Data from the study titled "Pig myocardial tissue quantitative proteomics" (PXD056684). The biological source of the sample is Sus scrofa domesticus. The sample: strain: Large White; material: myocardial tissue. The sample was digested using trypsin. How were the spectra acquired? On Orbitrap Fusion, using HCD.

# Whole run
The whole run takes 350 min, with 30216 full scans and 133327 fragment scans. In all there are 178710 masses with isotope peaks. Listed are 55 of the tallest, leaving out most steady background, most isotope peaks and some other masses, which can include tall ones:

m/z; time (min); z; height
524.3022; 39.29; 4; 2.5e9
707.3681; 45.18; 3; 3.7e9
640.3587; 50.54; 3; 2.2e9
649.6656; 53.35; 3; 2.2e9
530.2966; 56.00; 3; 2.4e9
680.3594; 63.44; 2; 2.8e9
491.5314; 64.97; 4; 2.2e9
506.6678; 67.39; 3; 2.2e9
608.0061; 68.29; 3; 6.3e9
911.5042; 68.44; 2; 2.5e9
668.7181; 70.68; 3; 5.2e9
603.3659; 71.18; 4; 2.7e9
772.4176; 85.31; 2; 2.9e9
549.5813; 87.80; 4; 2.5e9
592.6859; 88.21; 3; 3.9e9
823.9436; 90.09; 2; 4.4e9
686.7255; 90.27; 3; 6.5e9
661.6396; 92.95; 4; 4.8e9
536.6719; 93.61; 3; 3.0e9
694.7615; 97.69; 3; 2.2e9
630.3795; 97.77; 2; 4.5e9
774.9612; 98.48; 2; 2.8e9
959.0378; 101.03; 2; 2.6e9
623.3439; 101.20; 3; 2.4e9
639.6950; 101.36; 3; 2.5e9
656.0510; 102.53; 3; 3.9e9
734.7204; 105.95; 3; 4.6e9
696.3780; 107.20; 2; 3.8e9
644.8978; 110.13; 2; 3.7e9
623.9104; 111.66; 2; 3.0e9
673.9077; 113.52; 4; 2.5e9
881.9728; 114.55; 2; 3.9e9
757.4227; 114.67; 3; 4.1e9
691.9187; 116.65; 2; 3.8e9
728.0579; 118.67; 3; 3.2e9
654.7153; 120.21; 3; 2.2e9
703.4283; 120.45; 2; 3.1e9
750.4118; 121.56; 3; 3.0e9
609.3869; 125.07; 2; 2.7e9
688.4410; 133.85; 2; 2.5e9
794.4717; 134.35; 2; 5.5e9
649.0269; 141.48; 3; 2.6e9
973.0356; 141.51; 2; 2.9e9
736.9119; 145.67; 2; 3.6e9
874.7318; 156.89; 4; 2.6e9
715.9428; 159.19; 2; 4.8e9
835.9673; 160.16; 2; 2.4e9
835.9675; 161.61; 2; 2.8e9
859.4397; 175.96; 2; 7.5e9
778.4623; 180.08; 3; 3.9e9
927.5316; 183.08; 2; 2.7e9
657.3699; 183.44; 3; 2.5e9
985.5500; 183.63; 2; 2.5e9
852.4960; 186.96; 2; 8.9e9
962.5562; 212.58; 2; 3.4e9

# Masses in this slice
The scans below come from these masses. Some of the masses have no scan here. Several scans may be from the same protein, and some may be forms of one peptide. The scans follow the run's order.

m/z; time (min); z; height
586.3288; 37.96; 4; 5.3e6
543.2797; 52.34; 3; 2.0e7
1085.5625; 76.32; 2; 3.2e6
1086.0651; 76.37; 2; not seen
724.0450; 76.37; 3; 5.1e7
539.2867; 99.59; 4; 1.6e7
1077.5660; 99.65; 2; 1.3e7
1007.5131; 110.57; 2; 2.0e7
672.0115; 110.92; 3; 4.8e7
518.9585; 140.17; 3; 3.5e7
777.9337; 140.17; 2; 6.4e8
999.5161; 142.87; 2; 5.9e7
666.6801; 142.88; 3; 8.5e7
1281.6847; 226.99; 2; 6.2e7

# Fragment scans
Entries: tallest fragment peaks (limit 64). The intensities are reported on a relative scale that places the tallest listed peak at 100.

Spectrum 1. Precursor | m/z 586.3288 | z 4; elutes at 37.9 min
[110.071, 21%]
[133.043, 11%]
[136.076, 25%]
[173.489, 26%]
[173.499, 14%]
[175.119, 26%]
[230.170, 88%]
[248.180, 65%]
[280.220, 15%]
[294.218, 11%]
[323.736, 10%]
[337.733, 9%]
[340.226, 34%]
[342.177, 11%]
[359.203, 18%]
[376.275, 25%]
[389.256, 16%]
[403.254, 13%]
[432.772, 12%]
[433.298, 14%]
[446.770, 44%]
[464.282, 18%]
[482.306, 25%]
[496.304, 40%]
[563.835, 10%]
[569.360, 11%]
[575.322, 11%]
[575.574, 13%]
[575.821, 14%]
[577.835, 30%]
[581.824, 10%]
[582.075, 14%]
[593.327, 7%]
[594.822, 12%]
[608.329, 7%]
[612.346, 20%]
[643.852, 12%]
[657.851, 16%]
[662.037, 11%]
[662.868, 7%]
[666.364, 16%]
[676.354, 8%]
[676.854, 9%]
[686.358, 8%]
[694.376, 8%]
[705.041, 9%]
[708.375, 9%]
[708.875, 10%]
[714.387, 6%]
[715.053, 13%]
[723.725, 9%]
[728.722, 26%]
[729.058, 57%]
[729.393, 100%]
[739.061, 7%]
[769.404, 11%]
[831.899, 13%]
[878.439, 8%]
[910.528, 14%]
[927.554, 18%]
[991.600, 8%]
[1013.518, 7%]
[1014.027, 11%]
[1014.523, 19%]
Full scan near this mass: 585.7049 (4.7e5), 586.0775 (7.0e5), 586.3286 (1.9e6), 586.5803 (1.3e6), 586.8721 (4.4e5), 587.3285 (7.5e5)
Proposed peptides:
* (+229.16)-K(+229.16)SMSVYC(+57.02)TPNK(+229.16)PSR 0.99
Protein: Sarcoplasmic/endoplasmic reticulum calcium ATPase 2 (ATP2A2, P11607)
Interpreted peaks: 133.043 is C(cam) immonium; 136.076 is Y immonium; 175.119 is y(1); 230.170 is whole tag; 294.218 is b(1)^2+; 337.733 is b(2)^2+; 342.177 is y(3)-17; 359.203 is y(3); 403.254 is b(3)^2+; 446.770 is b(4)^2+; 464.282 is y(6)^2+; 496.304 is b(5)^2+; 569.360 is internal PNK(+229.16); 577.835 is b(6)^2+; 581.824 is precursor-18^4+; 582.075 is precursor-17^4+; 594.822 is y(8)^2+; 657.851 is b(7)^2+; 662.037 is b(11)^3+; 676.354 is y(9)^2+; 676.854 is y(9)^2+ isotope; 708.375 is b(8)^2+; 708.875 is b(8)^2+ isotope; 769.404 is y(11)^2+; 878.439 is y(13)^2+; 910.528 is y(6)-17; 927.554 is y(6); 991.600 is b(5)

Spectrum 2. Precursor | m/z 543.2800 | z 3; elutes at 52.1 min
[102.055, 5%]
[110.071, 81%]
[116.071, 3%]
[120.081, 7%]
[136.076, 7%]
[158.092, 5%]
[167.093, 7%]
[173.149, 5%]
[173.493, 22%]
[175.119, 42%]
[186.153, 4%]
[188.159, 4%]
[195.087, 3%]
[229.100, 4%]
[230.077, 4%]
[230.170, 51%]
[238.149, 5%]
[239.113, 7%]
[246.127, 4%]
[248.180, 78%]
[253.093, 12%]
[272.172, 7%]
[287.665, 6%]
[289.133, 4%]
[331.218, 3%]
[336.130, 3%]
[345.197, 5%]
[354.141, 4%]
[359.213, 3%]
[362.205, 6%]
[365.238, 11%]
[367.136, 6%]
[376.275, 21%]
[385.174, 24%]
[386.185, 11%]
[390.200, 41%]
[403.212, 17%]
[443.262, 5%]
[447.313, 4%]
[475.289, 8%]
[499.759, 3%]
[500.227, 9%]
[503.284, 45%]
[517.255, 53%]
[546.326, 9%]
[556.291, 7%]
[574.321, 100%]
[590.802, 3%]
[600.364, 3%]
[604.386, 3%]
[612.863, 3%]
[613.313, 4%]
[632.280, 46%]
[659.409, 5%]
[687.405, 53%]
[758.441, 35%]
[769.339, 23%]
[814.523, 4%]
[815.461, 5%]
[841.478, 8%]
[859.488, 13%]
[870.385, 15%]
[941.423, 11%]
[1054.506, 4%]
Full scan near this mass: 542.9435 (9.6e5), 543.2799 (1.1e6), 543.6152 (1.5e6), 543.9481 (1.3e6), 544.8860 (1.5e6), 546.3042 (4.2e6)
Proposed peptides:
* (+229.16)-C(+57.02)LALATHDNPMR 0.99
Protein: Sarcoplasmic/endoplasmic reticulum calcium ATPase 2 (ATP2A2, P11607)
Interpreted peaks: 110.071 is H immonium; 158.092 is y(1)-17; 175.119 is y(1); 229.100 is internal PM; 230.077 is internal DN; 230.170 is whole tag; 239.113 is internal TH; 253.093 is internal HD; 289.133 is y(2)-17; 336.130 is internal THD-18; 354.141 is internal THD; 362.205 is a(1); 367.136 is internal HDN; 385.174 is y(6)^2+; 386.185 is y(3)-17; 390.200 is b(1); 403.212 is y(3); 475.289 is a(2); 500.227 is y(4)-17; 503.284 is b(2); 517.255 is y(4); 546.326 is a(3); 556.291 is b(8)^2+; 574.321 is b(3); 613.313 is b(9)^2+; 632.280 is y(5); 659.409 is a(4); 687.405 is b(4); 758.441 is b(5); 769.339 is y(6); 841.478 is b(6)-18; 859.488 is b(6); 870.385 is y(7); 941.423 is y(8); 1054.506 is y(9)

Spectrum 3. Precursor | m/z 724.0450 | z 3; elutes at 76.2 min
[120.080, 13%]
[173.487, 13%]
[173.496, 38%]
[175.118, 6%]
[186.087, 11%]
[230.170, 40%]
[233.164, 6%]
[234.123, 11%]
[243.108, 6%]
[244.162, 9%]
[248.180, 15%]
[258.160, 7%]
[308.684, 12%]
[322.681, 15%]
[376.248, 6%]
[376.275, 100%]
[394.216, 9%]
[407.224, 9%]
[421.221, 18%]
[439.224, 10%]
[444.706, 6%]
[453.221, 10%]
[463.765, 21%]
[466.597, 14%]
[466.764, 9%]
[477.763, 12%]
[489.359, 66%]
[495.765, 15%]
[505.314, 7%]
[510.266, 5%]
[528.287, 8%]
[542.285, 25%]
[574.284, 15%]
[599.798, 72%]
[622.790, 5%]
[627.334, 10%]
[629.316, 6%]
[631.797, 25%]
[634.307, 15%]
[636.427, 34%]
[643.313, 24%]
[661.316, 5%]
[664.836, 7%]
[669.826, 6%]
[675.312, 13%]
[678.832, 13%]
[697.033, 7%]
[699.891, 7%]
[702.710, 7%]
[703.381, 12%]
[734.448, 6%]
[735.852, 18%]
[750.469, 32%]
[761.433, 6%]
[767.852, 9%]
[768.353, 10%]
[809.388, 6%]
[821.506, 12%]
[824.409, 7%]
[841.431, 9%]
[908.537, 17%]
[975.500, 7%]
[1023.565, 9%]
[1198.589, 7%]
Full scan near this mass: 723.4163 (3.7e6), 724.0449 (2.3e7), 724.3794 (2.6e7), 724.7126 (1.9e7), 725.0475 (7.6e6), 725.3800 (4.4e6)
Proposed peptides:
* (+229.16)-REEM(+15.99)NLEDSANFIK(+229.16) 0.99
Protein: Sarcoplasmic/endoplasmic reticulum calcium ATPase 2 (ATP2A2, P11607)
Interpreted peaks: 120.080 is F immonium; 186.087 is internal AN; 230.170 is whole tag; 258.160 is b(2)^2+; 322.681 is b(3)^2+; 376.275 is y(1); 444.706 is b(5)-17^2+; 453.221 is b(5)^2+; 489.359 is y(2); 574.284 is b(7)^2+; 622.790 is b(8)-18^2+; 627.334 is b(3)-17; 631.797 is b(8)^2+; 636.427 is y(3); 675.312 is b(9)^2+; 702.710 is precursor-64^3+; 750.469 is y(4); 767.852 is b(11)^2+; 768.353 is b(11)^2+ isotope; 821.506 is y(5); 841.431 is b(5)-64; 908.537 is y(6); 1023.565 is y(7); 1198.589 is b(8)-64

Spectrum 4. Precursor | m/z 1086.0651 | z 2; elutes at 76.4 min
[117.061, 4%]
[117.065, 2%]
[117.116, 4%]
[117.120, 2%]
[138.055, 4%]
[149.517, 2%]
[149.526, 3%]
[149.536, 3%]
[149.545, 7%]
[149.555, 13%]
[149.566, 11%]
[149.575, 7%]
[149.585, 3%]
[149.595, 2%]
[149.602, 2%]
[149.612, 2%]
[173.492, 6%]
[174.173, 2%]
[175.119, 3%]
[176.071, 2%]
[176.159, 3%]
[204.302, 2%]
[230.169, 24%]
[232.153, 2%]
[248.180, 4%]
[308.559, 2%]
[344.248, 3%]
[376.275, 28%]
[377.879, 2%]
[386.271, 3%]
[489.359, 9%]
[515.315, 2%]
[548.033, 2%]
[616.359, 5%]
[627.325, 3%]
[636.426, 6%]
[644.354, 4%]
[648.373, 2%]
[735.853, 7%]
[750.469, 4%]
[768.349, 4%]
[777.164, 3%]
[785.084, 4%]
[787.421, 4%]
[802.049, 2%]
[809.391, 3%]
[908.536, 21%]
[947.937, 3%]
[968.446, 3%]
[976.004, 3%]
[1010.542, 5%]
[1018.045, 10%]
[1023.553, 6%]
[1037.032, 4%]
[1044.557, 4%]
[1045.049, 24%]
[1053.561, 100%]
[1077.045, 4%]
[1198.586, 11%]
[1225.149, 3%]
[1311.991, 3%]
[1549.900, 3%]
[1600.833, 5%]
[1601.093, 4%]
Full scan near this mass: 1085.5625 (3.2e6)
Proposed peptides:
* (+229.16)-REEM(+15.99)NLEDSANFIK(+229.16) as its M+1 isotope 0.98
Protein: Sarcoplasmic/endoplasmic reticulum calcium ATPase 2 (ATP2A2, P11607)
Interpreted peaks: 230.169 is whole tag; 376.275 is y(1); 386.271 is b(1); 489.359 is y(2); 515.315 is b(2); 616.359 is a(3); 627.325 is b(3)-17; 636.426 is y(3); 644.354 is b(3); 750.469 is y(4); 908.536 is y(6); 1053.561 is precursor-64^2+; 1077.045 is precursor-17^2+; 1198.586 is b(8)-64

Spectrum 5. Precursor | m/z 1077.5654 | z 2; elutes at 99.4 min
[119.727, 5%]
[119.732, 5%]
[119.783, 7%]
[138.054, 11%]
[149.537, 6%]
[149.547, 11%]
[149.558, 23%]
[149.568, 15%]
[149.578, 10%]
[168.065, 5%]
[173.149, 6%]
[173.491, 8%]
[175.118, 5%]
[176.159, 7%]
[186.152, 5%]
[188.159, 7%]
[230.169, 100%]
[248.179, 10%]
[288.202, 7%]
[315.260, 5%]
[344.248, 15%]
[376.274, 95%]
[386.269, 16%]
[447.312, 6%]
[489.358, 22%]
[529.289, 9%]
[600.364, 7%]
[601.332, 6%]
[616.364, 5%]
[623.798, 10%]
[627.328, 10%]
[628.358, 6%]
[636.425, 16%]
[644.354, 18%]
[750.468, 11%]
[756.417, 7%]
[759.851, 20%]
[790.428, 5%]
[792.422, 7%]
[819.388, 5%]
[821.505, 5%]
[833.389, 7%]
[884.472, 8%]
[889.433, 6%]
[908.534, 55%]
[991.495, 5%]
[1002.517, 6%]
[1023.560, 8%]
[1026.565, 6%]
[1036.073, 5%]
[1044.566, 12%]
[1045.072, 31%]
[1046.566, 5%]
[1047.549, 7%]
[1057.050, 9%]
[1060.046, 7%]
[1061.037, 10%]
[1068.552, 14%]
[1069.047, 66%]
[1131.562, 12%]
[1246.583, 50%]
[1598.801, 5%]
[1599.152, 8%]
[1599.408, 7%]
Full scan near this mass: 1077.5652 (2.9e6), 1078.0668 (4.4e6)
Relative to scan 3, this peptide measures about 16.00 Da lighter. Shared peaks include scan 3's y(1), y(2), y(3), y(4), y(5), y(6) and y(7). Shifted by that mass, divided by the ion's charge: scan 3's b(8)^2+ to 623.798, b(11)^2+ to 759.851.
Proposed peptides:
* (+229.16)-REEMNLEDSANFIK(+229.16) 0.99
Protein: Sarcoplasmic/endoplasmic reticulum calcium ATPase 2 (ATP2A2, P11607)
Interpreted peaks: 230.169 is whole tag; 376.274 is y(1); 386.269 is b(1); 489.358 is y(2); 616.364 is a(3); 623.798 is b(8)^2+; 627.328 is b(3)-17; 636.425 is y(3); 644.354 is b(3); 750.468 is y(4); 759.851 is b(11)^2+; 821.505 is y(5); 833.389 is b(12)^2+; 889.433 is b(5); 908.534 is y(6); 1002.517 is b(6); 1023.560 is y(7); 1068.552 is precursor-18^2+; 1069.047 is precursor-17^2+; 1131.562 is b(7); 1246.583 is b(8)

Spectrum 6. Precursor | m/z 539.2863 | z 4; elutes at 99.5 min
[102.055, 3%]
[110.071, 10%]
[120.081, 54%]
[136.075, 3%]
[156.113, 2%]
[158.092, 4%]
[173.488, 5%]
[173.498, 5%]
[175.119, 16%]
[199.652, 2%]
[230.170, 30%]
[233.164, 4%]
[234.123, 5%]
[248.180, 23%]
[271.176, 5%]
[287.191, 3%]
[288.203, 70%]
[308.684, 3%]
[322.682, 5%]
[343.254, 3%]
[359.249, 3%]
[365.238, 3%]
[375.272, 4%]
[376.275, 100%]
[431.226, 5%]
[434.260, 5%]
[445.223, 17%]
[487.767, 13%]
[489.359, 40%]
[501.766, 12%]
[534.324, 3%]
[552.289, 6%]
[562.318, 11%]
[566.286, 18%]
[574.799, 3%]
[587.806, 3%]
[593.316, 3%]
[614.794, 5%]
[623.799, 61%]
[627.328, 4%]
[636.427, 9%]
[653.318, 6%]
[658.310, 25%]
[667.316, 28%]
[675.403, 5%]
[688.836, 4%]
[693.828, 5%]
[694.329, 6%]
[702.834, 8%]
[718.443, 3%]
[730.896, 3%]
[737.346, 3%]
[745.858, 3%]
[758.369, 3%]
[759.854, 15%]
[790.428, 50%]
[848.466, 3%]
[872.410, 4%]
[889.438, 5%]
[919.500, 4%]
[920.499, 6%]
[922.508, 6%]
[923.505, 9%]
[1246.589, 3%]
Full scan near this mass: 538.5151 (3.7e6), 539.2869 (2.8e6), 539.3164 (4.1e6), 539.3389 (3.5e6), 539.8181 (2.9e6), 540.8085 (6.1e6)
Same neutral mass as scan 5, at another charge and at about the same time. Recurring here: scan 5's b(5), b(8), b(8)^2+, b(11)^2+, y(1), y(2) and y(3).
Proposed peptides:
* (+229.16)-REEMNLEDSANFIK(+229.16) 0.99
Protein: Sarcoplasmic/endoplasmic reticulum calcium ATPase 2 (ATP2A2, P11607)
Interpreted peaks: 102.055 is E immonium; 120.081 is F immonium; 230.170 is whole tag; 322.682 is b(3)^2+; 359.249 is y(1)-17; 376.275 is y(1); 445.223 is b(5)^2+; 489.359 is y(2); 501.766 is b(6)^2+; 566.286 is b(7)^2+; 614.794 is b(8)-18^2+; 623.799 is b(8)^2+; 627.328 is b(3)-17; 636.427 is y(3); 658.310 is b(9)-18^2+; 667.316 is b(9)^2+; 693.828 is b(10)-18^2+; 694.329 is b(10)-18^2+ isotope; 702.834 is b(10)^2+; 758.369 is b(4)-17; 759.854 is b(11)^2+; 872.410 is b(5)-17; 889.438 is b(5); 1246.589 is b(8)

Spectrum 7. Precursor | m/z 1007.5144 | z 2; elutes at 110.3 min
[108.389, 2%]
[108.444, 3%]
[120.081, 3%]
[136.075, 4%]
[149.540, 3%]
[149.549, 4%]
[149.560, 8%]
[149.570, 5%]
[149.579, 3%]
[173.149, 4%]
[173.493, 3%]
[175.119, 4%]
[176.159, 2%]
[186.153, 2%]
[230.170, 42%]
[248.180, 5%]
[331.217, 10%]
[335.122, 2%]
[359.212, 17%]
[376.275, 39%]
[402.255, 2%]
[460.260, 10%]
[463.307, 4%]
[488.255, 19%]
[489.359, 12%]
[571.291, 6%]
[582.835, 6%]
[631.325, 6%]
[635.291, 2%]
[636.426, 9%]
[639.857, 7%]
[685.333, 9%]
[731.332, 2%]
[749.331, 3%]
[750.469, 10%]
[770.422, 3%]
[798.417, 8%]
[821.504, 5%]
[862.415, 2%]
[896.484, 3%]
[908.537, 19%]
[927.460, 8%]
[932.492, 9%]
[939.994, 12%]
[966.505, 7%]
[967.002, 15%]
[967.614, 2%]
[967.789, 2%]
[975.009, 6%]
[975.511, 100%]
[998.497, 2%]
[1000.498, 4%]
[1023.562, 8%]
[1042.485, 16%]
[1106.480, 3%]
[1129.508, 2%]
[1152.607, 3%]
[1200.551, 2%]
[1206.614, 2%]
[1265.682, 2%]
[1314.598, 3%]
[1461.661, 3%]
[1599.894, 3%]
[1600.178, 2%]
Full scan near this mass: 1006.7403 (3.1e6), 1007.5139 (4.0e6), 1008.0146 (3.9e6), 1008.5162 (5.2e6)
Compared with scan 3, the neutral mass is about 156.10 Da lighter. Recurring here: that scan's y(1), y(2), y(3), y(4), y(5), y(6) and y(7).
Proposed peptides:
* (+229.16)-EEM(+15.99)NLEDSANFIK(+229.16) 0.99
Protein: Sarcoplasmic/endoplasmic reticulum calcium ATPase 2 (ATP2A2, P11607)
Interpreted peaks: 120.081 is F immonium; 230.170 is whole tag; 331.217 is a(1); 359.212 is b(1); 376.275 is y(1); 460.260 is a(2); 488.255 is b(2); 489.359 is y(2); 571.291 is b(3)-64; 635.291 is b(3); 636.426 is y(3); 685.333 is b(4)-64; 749.331 is b(4); 750.469 is y(4); 798.417 is b(5)-64; 821.504 is y(5); 862.415 is b(5); 908.537 is y(6); 927.460 is b(6)-64; 975.511 is precursor-64^2+; 998.497 is precursor-18^2+; 1023.562 is y(7); 1042.485 is b(7)-64; 1106.480 is b(7); 1152.607 is y(8); 1200.551 is b(9)-64; 1265.682 is y(9); 1314.598 is b(10)-64; 1461.661 is b(11)-64

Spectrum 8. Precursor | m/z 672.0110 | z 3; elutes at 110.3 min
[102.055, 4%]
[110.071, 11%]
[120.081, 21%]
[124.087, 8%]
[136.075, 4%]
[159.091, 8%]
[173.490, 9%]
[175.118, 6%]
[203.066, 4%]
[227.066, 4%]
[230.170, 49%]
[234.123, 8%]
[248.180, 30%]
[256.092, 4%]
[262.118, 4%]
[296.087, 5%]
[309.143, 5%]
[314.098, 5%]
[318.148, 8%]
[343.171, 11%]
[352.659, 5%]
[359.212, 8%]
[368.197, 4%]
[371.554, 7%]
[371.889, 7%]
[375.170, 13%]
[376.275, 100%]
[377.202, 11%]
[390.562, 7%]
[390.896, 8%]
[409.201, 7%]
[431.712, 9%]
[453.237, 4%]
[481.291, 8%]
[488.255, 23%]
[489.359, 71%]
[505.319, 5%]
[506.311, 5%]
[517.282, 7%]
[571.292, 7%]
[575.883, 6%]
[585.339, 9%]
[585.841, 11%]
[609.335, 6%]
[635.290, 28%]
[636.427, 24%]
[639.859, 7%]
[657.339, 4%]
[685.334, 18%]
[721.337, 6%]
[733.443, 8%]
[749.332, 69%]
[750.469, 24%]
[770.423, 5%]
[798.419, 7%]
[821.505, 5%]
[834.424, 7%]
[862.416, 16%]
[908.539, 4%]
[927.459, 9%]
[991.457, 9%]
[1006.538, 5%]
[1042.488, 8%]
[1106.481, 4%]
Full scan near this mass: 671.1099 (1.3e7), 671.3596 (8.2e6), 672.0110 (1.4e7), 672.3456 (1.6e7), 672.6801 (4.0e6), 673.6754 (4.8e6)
The same neutral mass as scan 7, at another charge and at about the same time. Shared peaks include scan 7's b(5), b(7), y(1), y(2), y(3), y(4), y(5) and y(6).
Proposed peptides:
* (+229.16)-EEM(+15.99)NLEDSANFIK(+229.16) 0.99
Protein: Sarcoplasmic/endoplasmic reticulum calcium ATPase 2 (ATP2A2, P11607)
Interpreted peaks: 102.055 is E immonium; 120.081 is F immonium; 203.066 is internal DS; 230.170 is whole tag; 234.123 is internal NF-28; 262.118 is internal NF; 359.212 is b(1); 375.170 is internal M(+15.99)NL; 376.275 is y(1); 488.255 is b(2); 489.359 is y(2); 571.292 is b(3)-64; 635.290 is b(3); 636.427 is y(3); 685.334 is b(4)-64; 721.337 is a(4); 733.443 is y(4)-17; 749.332 is b(4); 750.469 is y(4); 798.419 is b(5)-64; 821.505 is y(5); 834.424 is a(5); 862.416 is b(5); 908.539 is y(6); 927.459 is b(6)-64; 991.457 is b(6); 1006.538 is y(7)-17; 1042.488 is b(7)-64; 1106.481 is b(7)

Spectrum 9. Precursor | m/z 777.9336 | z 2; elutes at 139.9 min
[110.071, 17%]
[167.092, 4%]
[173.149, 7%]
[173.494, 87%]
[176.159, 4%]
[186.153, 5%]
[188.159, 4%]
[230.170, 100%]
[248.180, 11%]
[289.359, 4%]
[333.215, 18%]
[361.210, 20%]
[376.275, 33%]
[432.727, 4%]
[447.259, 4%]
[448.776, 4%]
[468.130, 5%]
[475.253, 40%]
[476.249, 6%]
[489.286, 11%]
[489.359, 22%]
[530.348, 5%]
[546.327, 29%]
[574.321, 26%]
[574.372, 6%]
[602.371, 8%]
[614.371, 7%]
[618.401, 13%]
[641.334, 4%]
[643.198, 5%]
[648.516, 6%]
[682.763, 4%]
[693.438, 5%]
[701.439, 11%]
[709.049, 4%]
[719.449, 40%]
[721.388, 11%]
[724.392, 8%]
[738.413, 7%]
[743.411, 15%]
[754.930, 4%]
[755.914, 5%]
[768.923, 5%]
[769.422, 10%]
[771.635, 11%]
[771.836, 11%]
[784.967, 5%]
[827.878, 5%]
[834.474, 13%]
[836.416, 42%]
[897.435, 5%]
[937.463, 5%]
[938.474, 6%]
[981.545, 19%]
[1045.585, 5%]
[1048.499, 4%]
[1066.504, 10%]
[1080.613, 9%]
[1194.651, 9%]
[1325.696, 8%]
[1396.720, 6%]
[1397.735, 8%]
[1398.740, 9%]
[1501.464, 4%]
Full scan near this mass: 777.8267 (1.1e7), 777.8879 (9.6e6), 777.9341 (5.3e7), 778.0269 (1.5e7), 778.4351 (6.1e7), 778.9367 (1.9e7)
Proposed peptides:
* (+229.16)-MNVFDTELK(+229.16) 0.99
Protein: Sarcoplasmic/endoplasmic reticulum calcium ATPase 2 (ATP2A2, P11607)
Interpreted peaks: 230.170 is whole tag; 333.215 is a(1); 361.210 is b(1); 376.275 is y(1); 447.259 is a(2); 475.253 is b(2); 489.359 is y(2); 546.327 is a(3); 574.321 is b(3); 618.401 is y(3); 701.439 is y(4)-18; 719.449 is y(4); 721.388 is b(4); 768.923 is precursor-18^2+; 769.422 is precursor-17^2+; 834.474 is y(5); 836.416 is b(5); 937.463 is b(6); 981.545 is y(6); 1048.499 is b(7)-18; 1066.504 is b(7); 1080.613 is y(7); 1194.651 is y(8)

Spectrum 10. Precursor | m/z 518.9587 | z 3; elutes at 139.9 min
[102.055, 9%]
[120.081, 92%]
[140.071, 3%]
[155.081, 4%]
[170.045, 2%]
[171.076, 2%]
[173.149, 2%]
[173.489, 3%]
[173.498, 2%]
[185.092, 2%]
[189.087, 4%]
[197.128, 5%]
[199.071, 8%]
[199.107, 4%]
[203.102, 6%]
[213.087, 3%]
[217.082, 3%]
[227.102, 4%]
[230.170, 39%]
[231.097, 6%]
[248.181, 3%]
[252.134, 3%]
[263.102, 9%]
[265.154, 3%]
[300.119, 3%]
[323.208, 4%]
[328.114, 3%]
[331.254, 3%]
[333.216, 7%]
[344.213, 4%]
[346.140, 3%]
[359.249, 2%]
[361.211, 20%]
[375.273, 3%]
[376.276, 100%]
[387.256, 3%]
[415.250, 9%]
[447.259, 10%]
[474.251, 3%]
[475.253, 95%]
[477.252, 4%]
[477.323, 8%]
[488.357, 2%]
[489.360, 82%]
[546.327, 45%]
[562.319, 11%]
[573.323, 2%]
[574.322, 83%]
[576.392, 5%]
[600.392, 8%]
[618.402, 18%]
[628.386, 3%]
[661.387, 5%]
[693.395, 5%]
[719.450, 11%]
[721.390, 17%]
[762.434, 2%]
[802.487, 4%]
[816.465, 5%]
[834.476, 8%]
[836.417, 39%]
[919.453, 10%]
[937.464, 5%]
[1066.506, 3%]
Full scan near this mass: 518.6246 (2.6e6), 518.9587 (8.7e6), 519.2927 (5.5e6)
Same neutral mass as scan 9, at another charge and at about the same time. The peaks in common include that scan's b(5), b(6), b(7), y(1), y(2), y(3), y(4) and y(5).
Proposed peptides:
* (+229.16)-MNVFDTELK(+229.16) 0.99
Protein: Sarcoplasmic/endoplasmic reticulum calcium ATPase 2 (ATP2A2, P11607)
Interpreted peaks: 102.055 is E immonium; 120.081 is F immonium; 189.087 is internal DT-28; 199.071 is internal DT-18; 203.102 is internal TE-28; 213.087 is internal TE-18; 217.082 is internal DT; 230.170 is whole tag; 231.097 is internal TE; 263.102 is internal FD; 333.216 is a(1); 359.249 is y(1)-17; 361.211 is b(1); 376.276 is y(1); 447.259 is a(2); 475.253 is b(2); 489.360 is y(2); 546.327 is a(3); 574.322 is b(3); 600.392 is y(3)-18; 618.402 is y(3); 693.395 is a(4); 719.450 is y(4); 721.390 is b(4); 816.465 is y(5)-18; 834.476 is y(5); 836.417 is b(5); 919.453 is b(6)-18; 937.464 is b(6); 1066.506 is b(7)

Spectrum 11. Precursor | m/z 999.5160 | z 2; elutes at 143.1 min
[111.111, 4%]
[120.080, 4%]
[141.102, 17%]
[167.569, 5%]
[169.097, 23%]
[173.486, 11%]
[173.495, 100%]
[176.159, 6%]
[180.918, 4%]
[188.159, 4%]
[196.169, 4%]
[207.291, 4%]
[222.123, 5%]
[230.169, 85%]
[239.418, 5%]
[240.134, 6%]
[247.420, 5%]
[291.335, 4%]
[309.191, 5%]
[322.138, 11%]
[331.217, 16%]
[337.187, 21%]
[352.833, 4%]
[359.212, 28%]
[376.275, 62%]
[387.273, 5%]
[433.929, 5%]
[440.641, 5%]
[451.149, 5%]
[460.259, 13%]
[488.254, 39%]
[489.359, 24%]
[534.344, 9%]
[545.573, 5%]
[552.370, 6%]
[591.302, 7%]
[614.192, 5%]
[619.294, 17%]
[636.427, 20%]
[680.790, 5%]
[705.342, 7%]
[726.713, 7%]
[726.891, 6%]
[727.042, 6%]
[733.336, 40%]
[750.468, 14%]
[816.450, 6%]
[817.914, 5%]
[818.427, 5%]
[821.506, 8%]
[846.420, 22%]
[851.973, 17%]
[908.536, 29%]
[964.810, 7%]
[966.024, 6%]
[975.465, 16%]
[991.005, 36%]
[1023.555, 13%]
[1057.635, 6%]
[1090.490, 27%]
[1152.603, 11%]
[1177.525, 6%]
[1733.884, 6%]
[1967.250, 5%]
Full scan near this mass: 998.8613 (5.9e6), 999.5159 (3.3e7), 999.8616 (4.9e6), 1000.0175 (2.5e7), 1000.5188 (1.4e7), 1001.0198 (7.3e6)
Compared with scan 8, this peptide measures about 15.99 Da lighter. The peaks in common include scan 8's b(1), b(2), y(1), y(2), y(3), y(4), y(5) and y(6). Shifted by that mass: scan 8's b(3) to 619.294, b(4) to 733.336, b(5) to 846.420, b(6) to 975.465, b(7) to 1090.490.
Proposed peptides:
* (+229.16)-EEMNLEDSANFIK(+229.16) 0.99
Protein: Sarcoplasmic/endoplasmic reticulum calcium ATPase 2 (ATP2A2, P11607)
Interpreted peaks: 120.080 is F immonium; 230.169 is whole tag; 331.217 is a(1); 359.212 is b(1); 376.275 is y(1); 460.259 is a(2); 488.254 is b(2); 489.359 is y(2); 591.302 is a(3); 619.294 is b(3); 636.427 is y(3); 705.342 is a(4); 733.336 is b(4); 750.468 is y(4); 818.427 is a(5); 821.506 is y(5); 846.420 is b(5); 908.536 is y(6); 975.465 is b(6); 991.005 is precursor-17^2+; 1023.555 is y(7); 1090.490 is b(7); 1152.603 is y(8); 1177.525 is b(8)

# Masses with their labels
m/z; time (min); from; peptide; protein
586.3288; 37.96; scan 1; (+229.16)-K(+229.16)SMSVYC(+57.02)TPNK(+229.16)PSR; ATP2A2
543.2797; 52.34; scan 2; (+229.16)-C(+57.02)LALATHDNPMR; ATP2A2
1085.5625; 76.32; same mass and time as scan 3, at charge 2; (+229.16)-REEM(+15.99)NLEDSANFIK(+229.16); ATP2A2
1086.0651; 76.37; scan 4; (+229.16)-REEM(+15.99)NLEDSANFIK(+229.16) as its M+1 isotope; ATP2A2
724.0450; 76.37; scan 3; (+229.16)-REEM(+15.99)NLEDSANFIK(+229.16); ATP2A2
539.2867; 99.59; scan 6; (+229.16)-REEMNLEDSANFIK(+229.16); ATP2A2
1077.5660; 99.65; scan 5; (+229.16)-REEMNLEDSANFIK(+229.16); ATP2A2
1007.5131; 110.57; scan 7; (+229.16)-EEM(+15.99)NLEDSANFIK(+229.16); ATP2A2
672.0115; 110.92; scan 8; (+229.16)-EEM(+15.99)NLEDSANFIK(+229.16); ATP2A2
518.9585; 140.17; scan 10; (+229.16)-MNVFDTELK(+229.16); ATP2A2
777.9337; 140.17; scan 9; (+229.16)-MNVFDTELK(+229.16); ATP2A2
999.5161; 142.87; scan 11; (+229.16)-EEMNLEDSANFIK(+229.16); ATP2A2
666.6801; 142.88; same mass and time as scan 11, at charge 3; (+229.16)-EEMNLEDSANFIK(+229.16); ATP2A2
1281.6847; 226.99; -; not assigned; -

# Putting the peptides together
- Scans 1, 2, 3, 4, 5, 6, 7, 8, 9, 10 and 11: 5 peptides of Sarcoplasmic/endoplasmic reticulum calcium ATPase 2 (ATP2A2, P11607). These scans cover residues 452-460, 492-505 and 560-585 of its 1042 residues.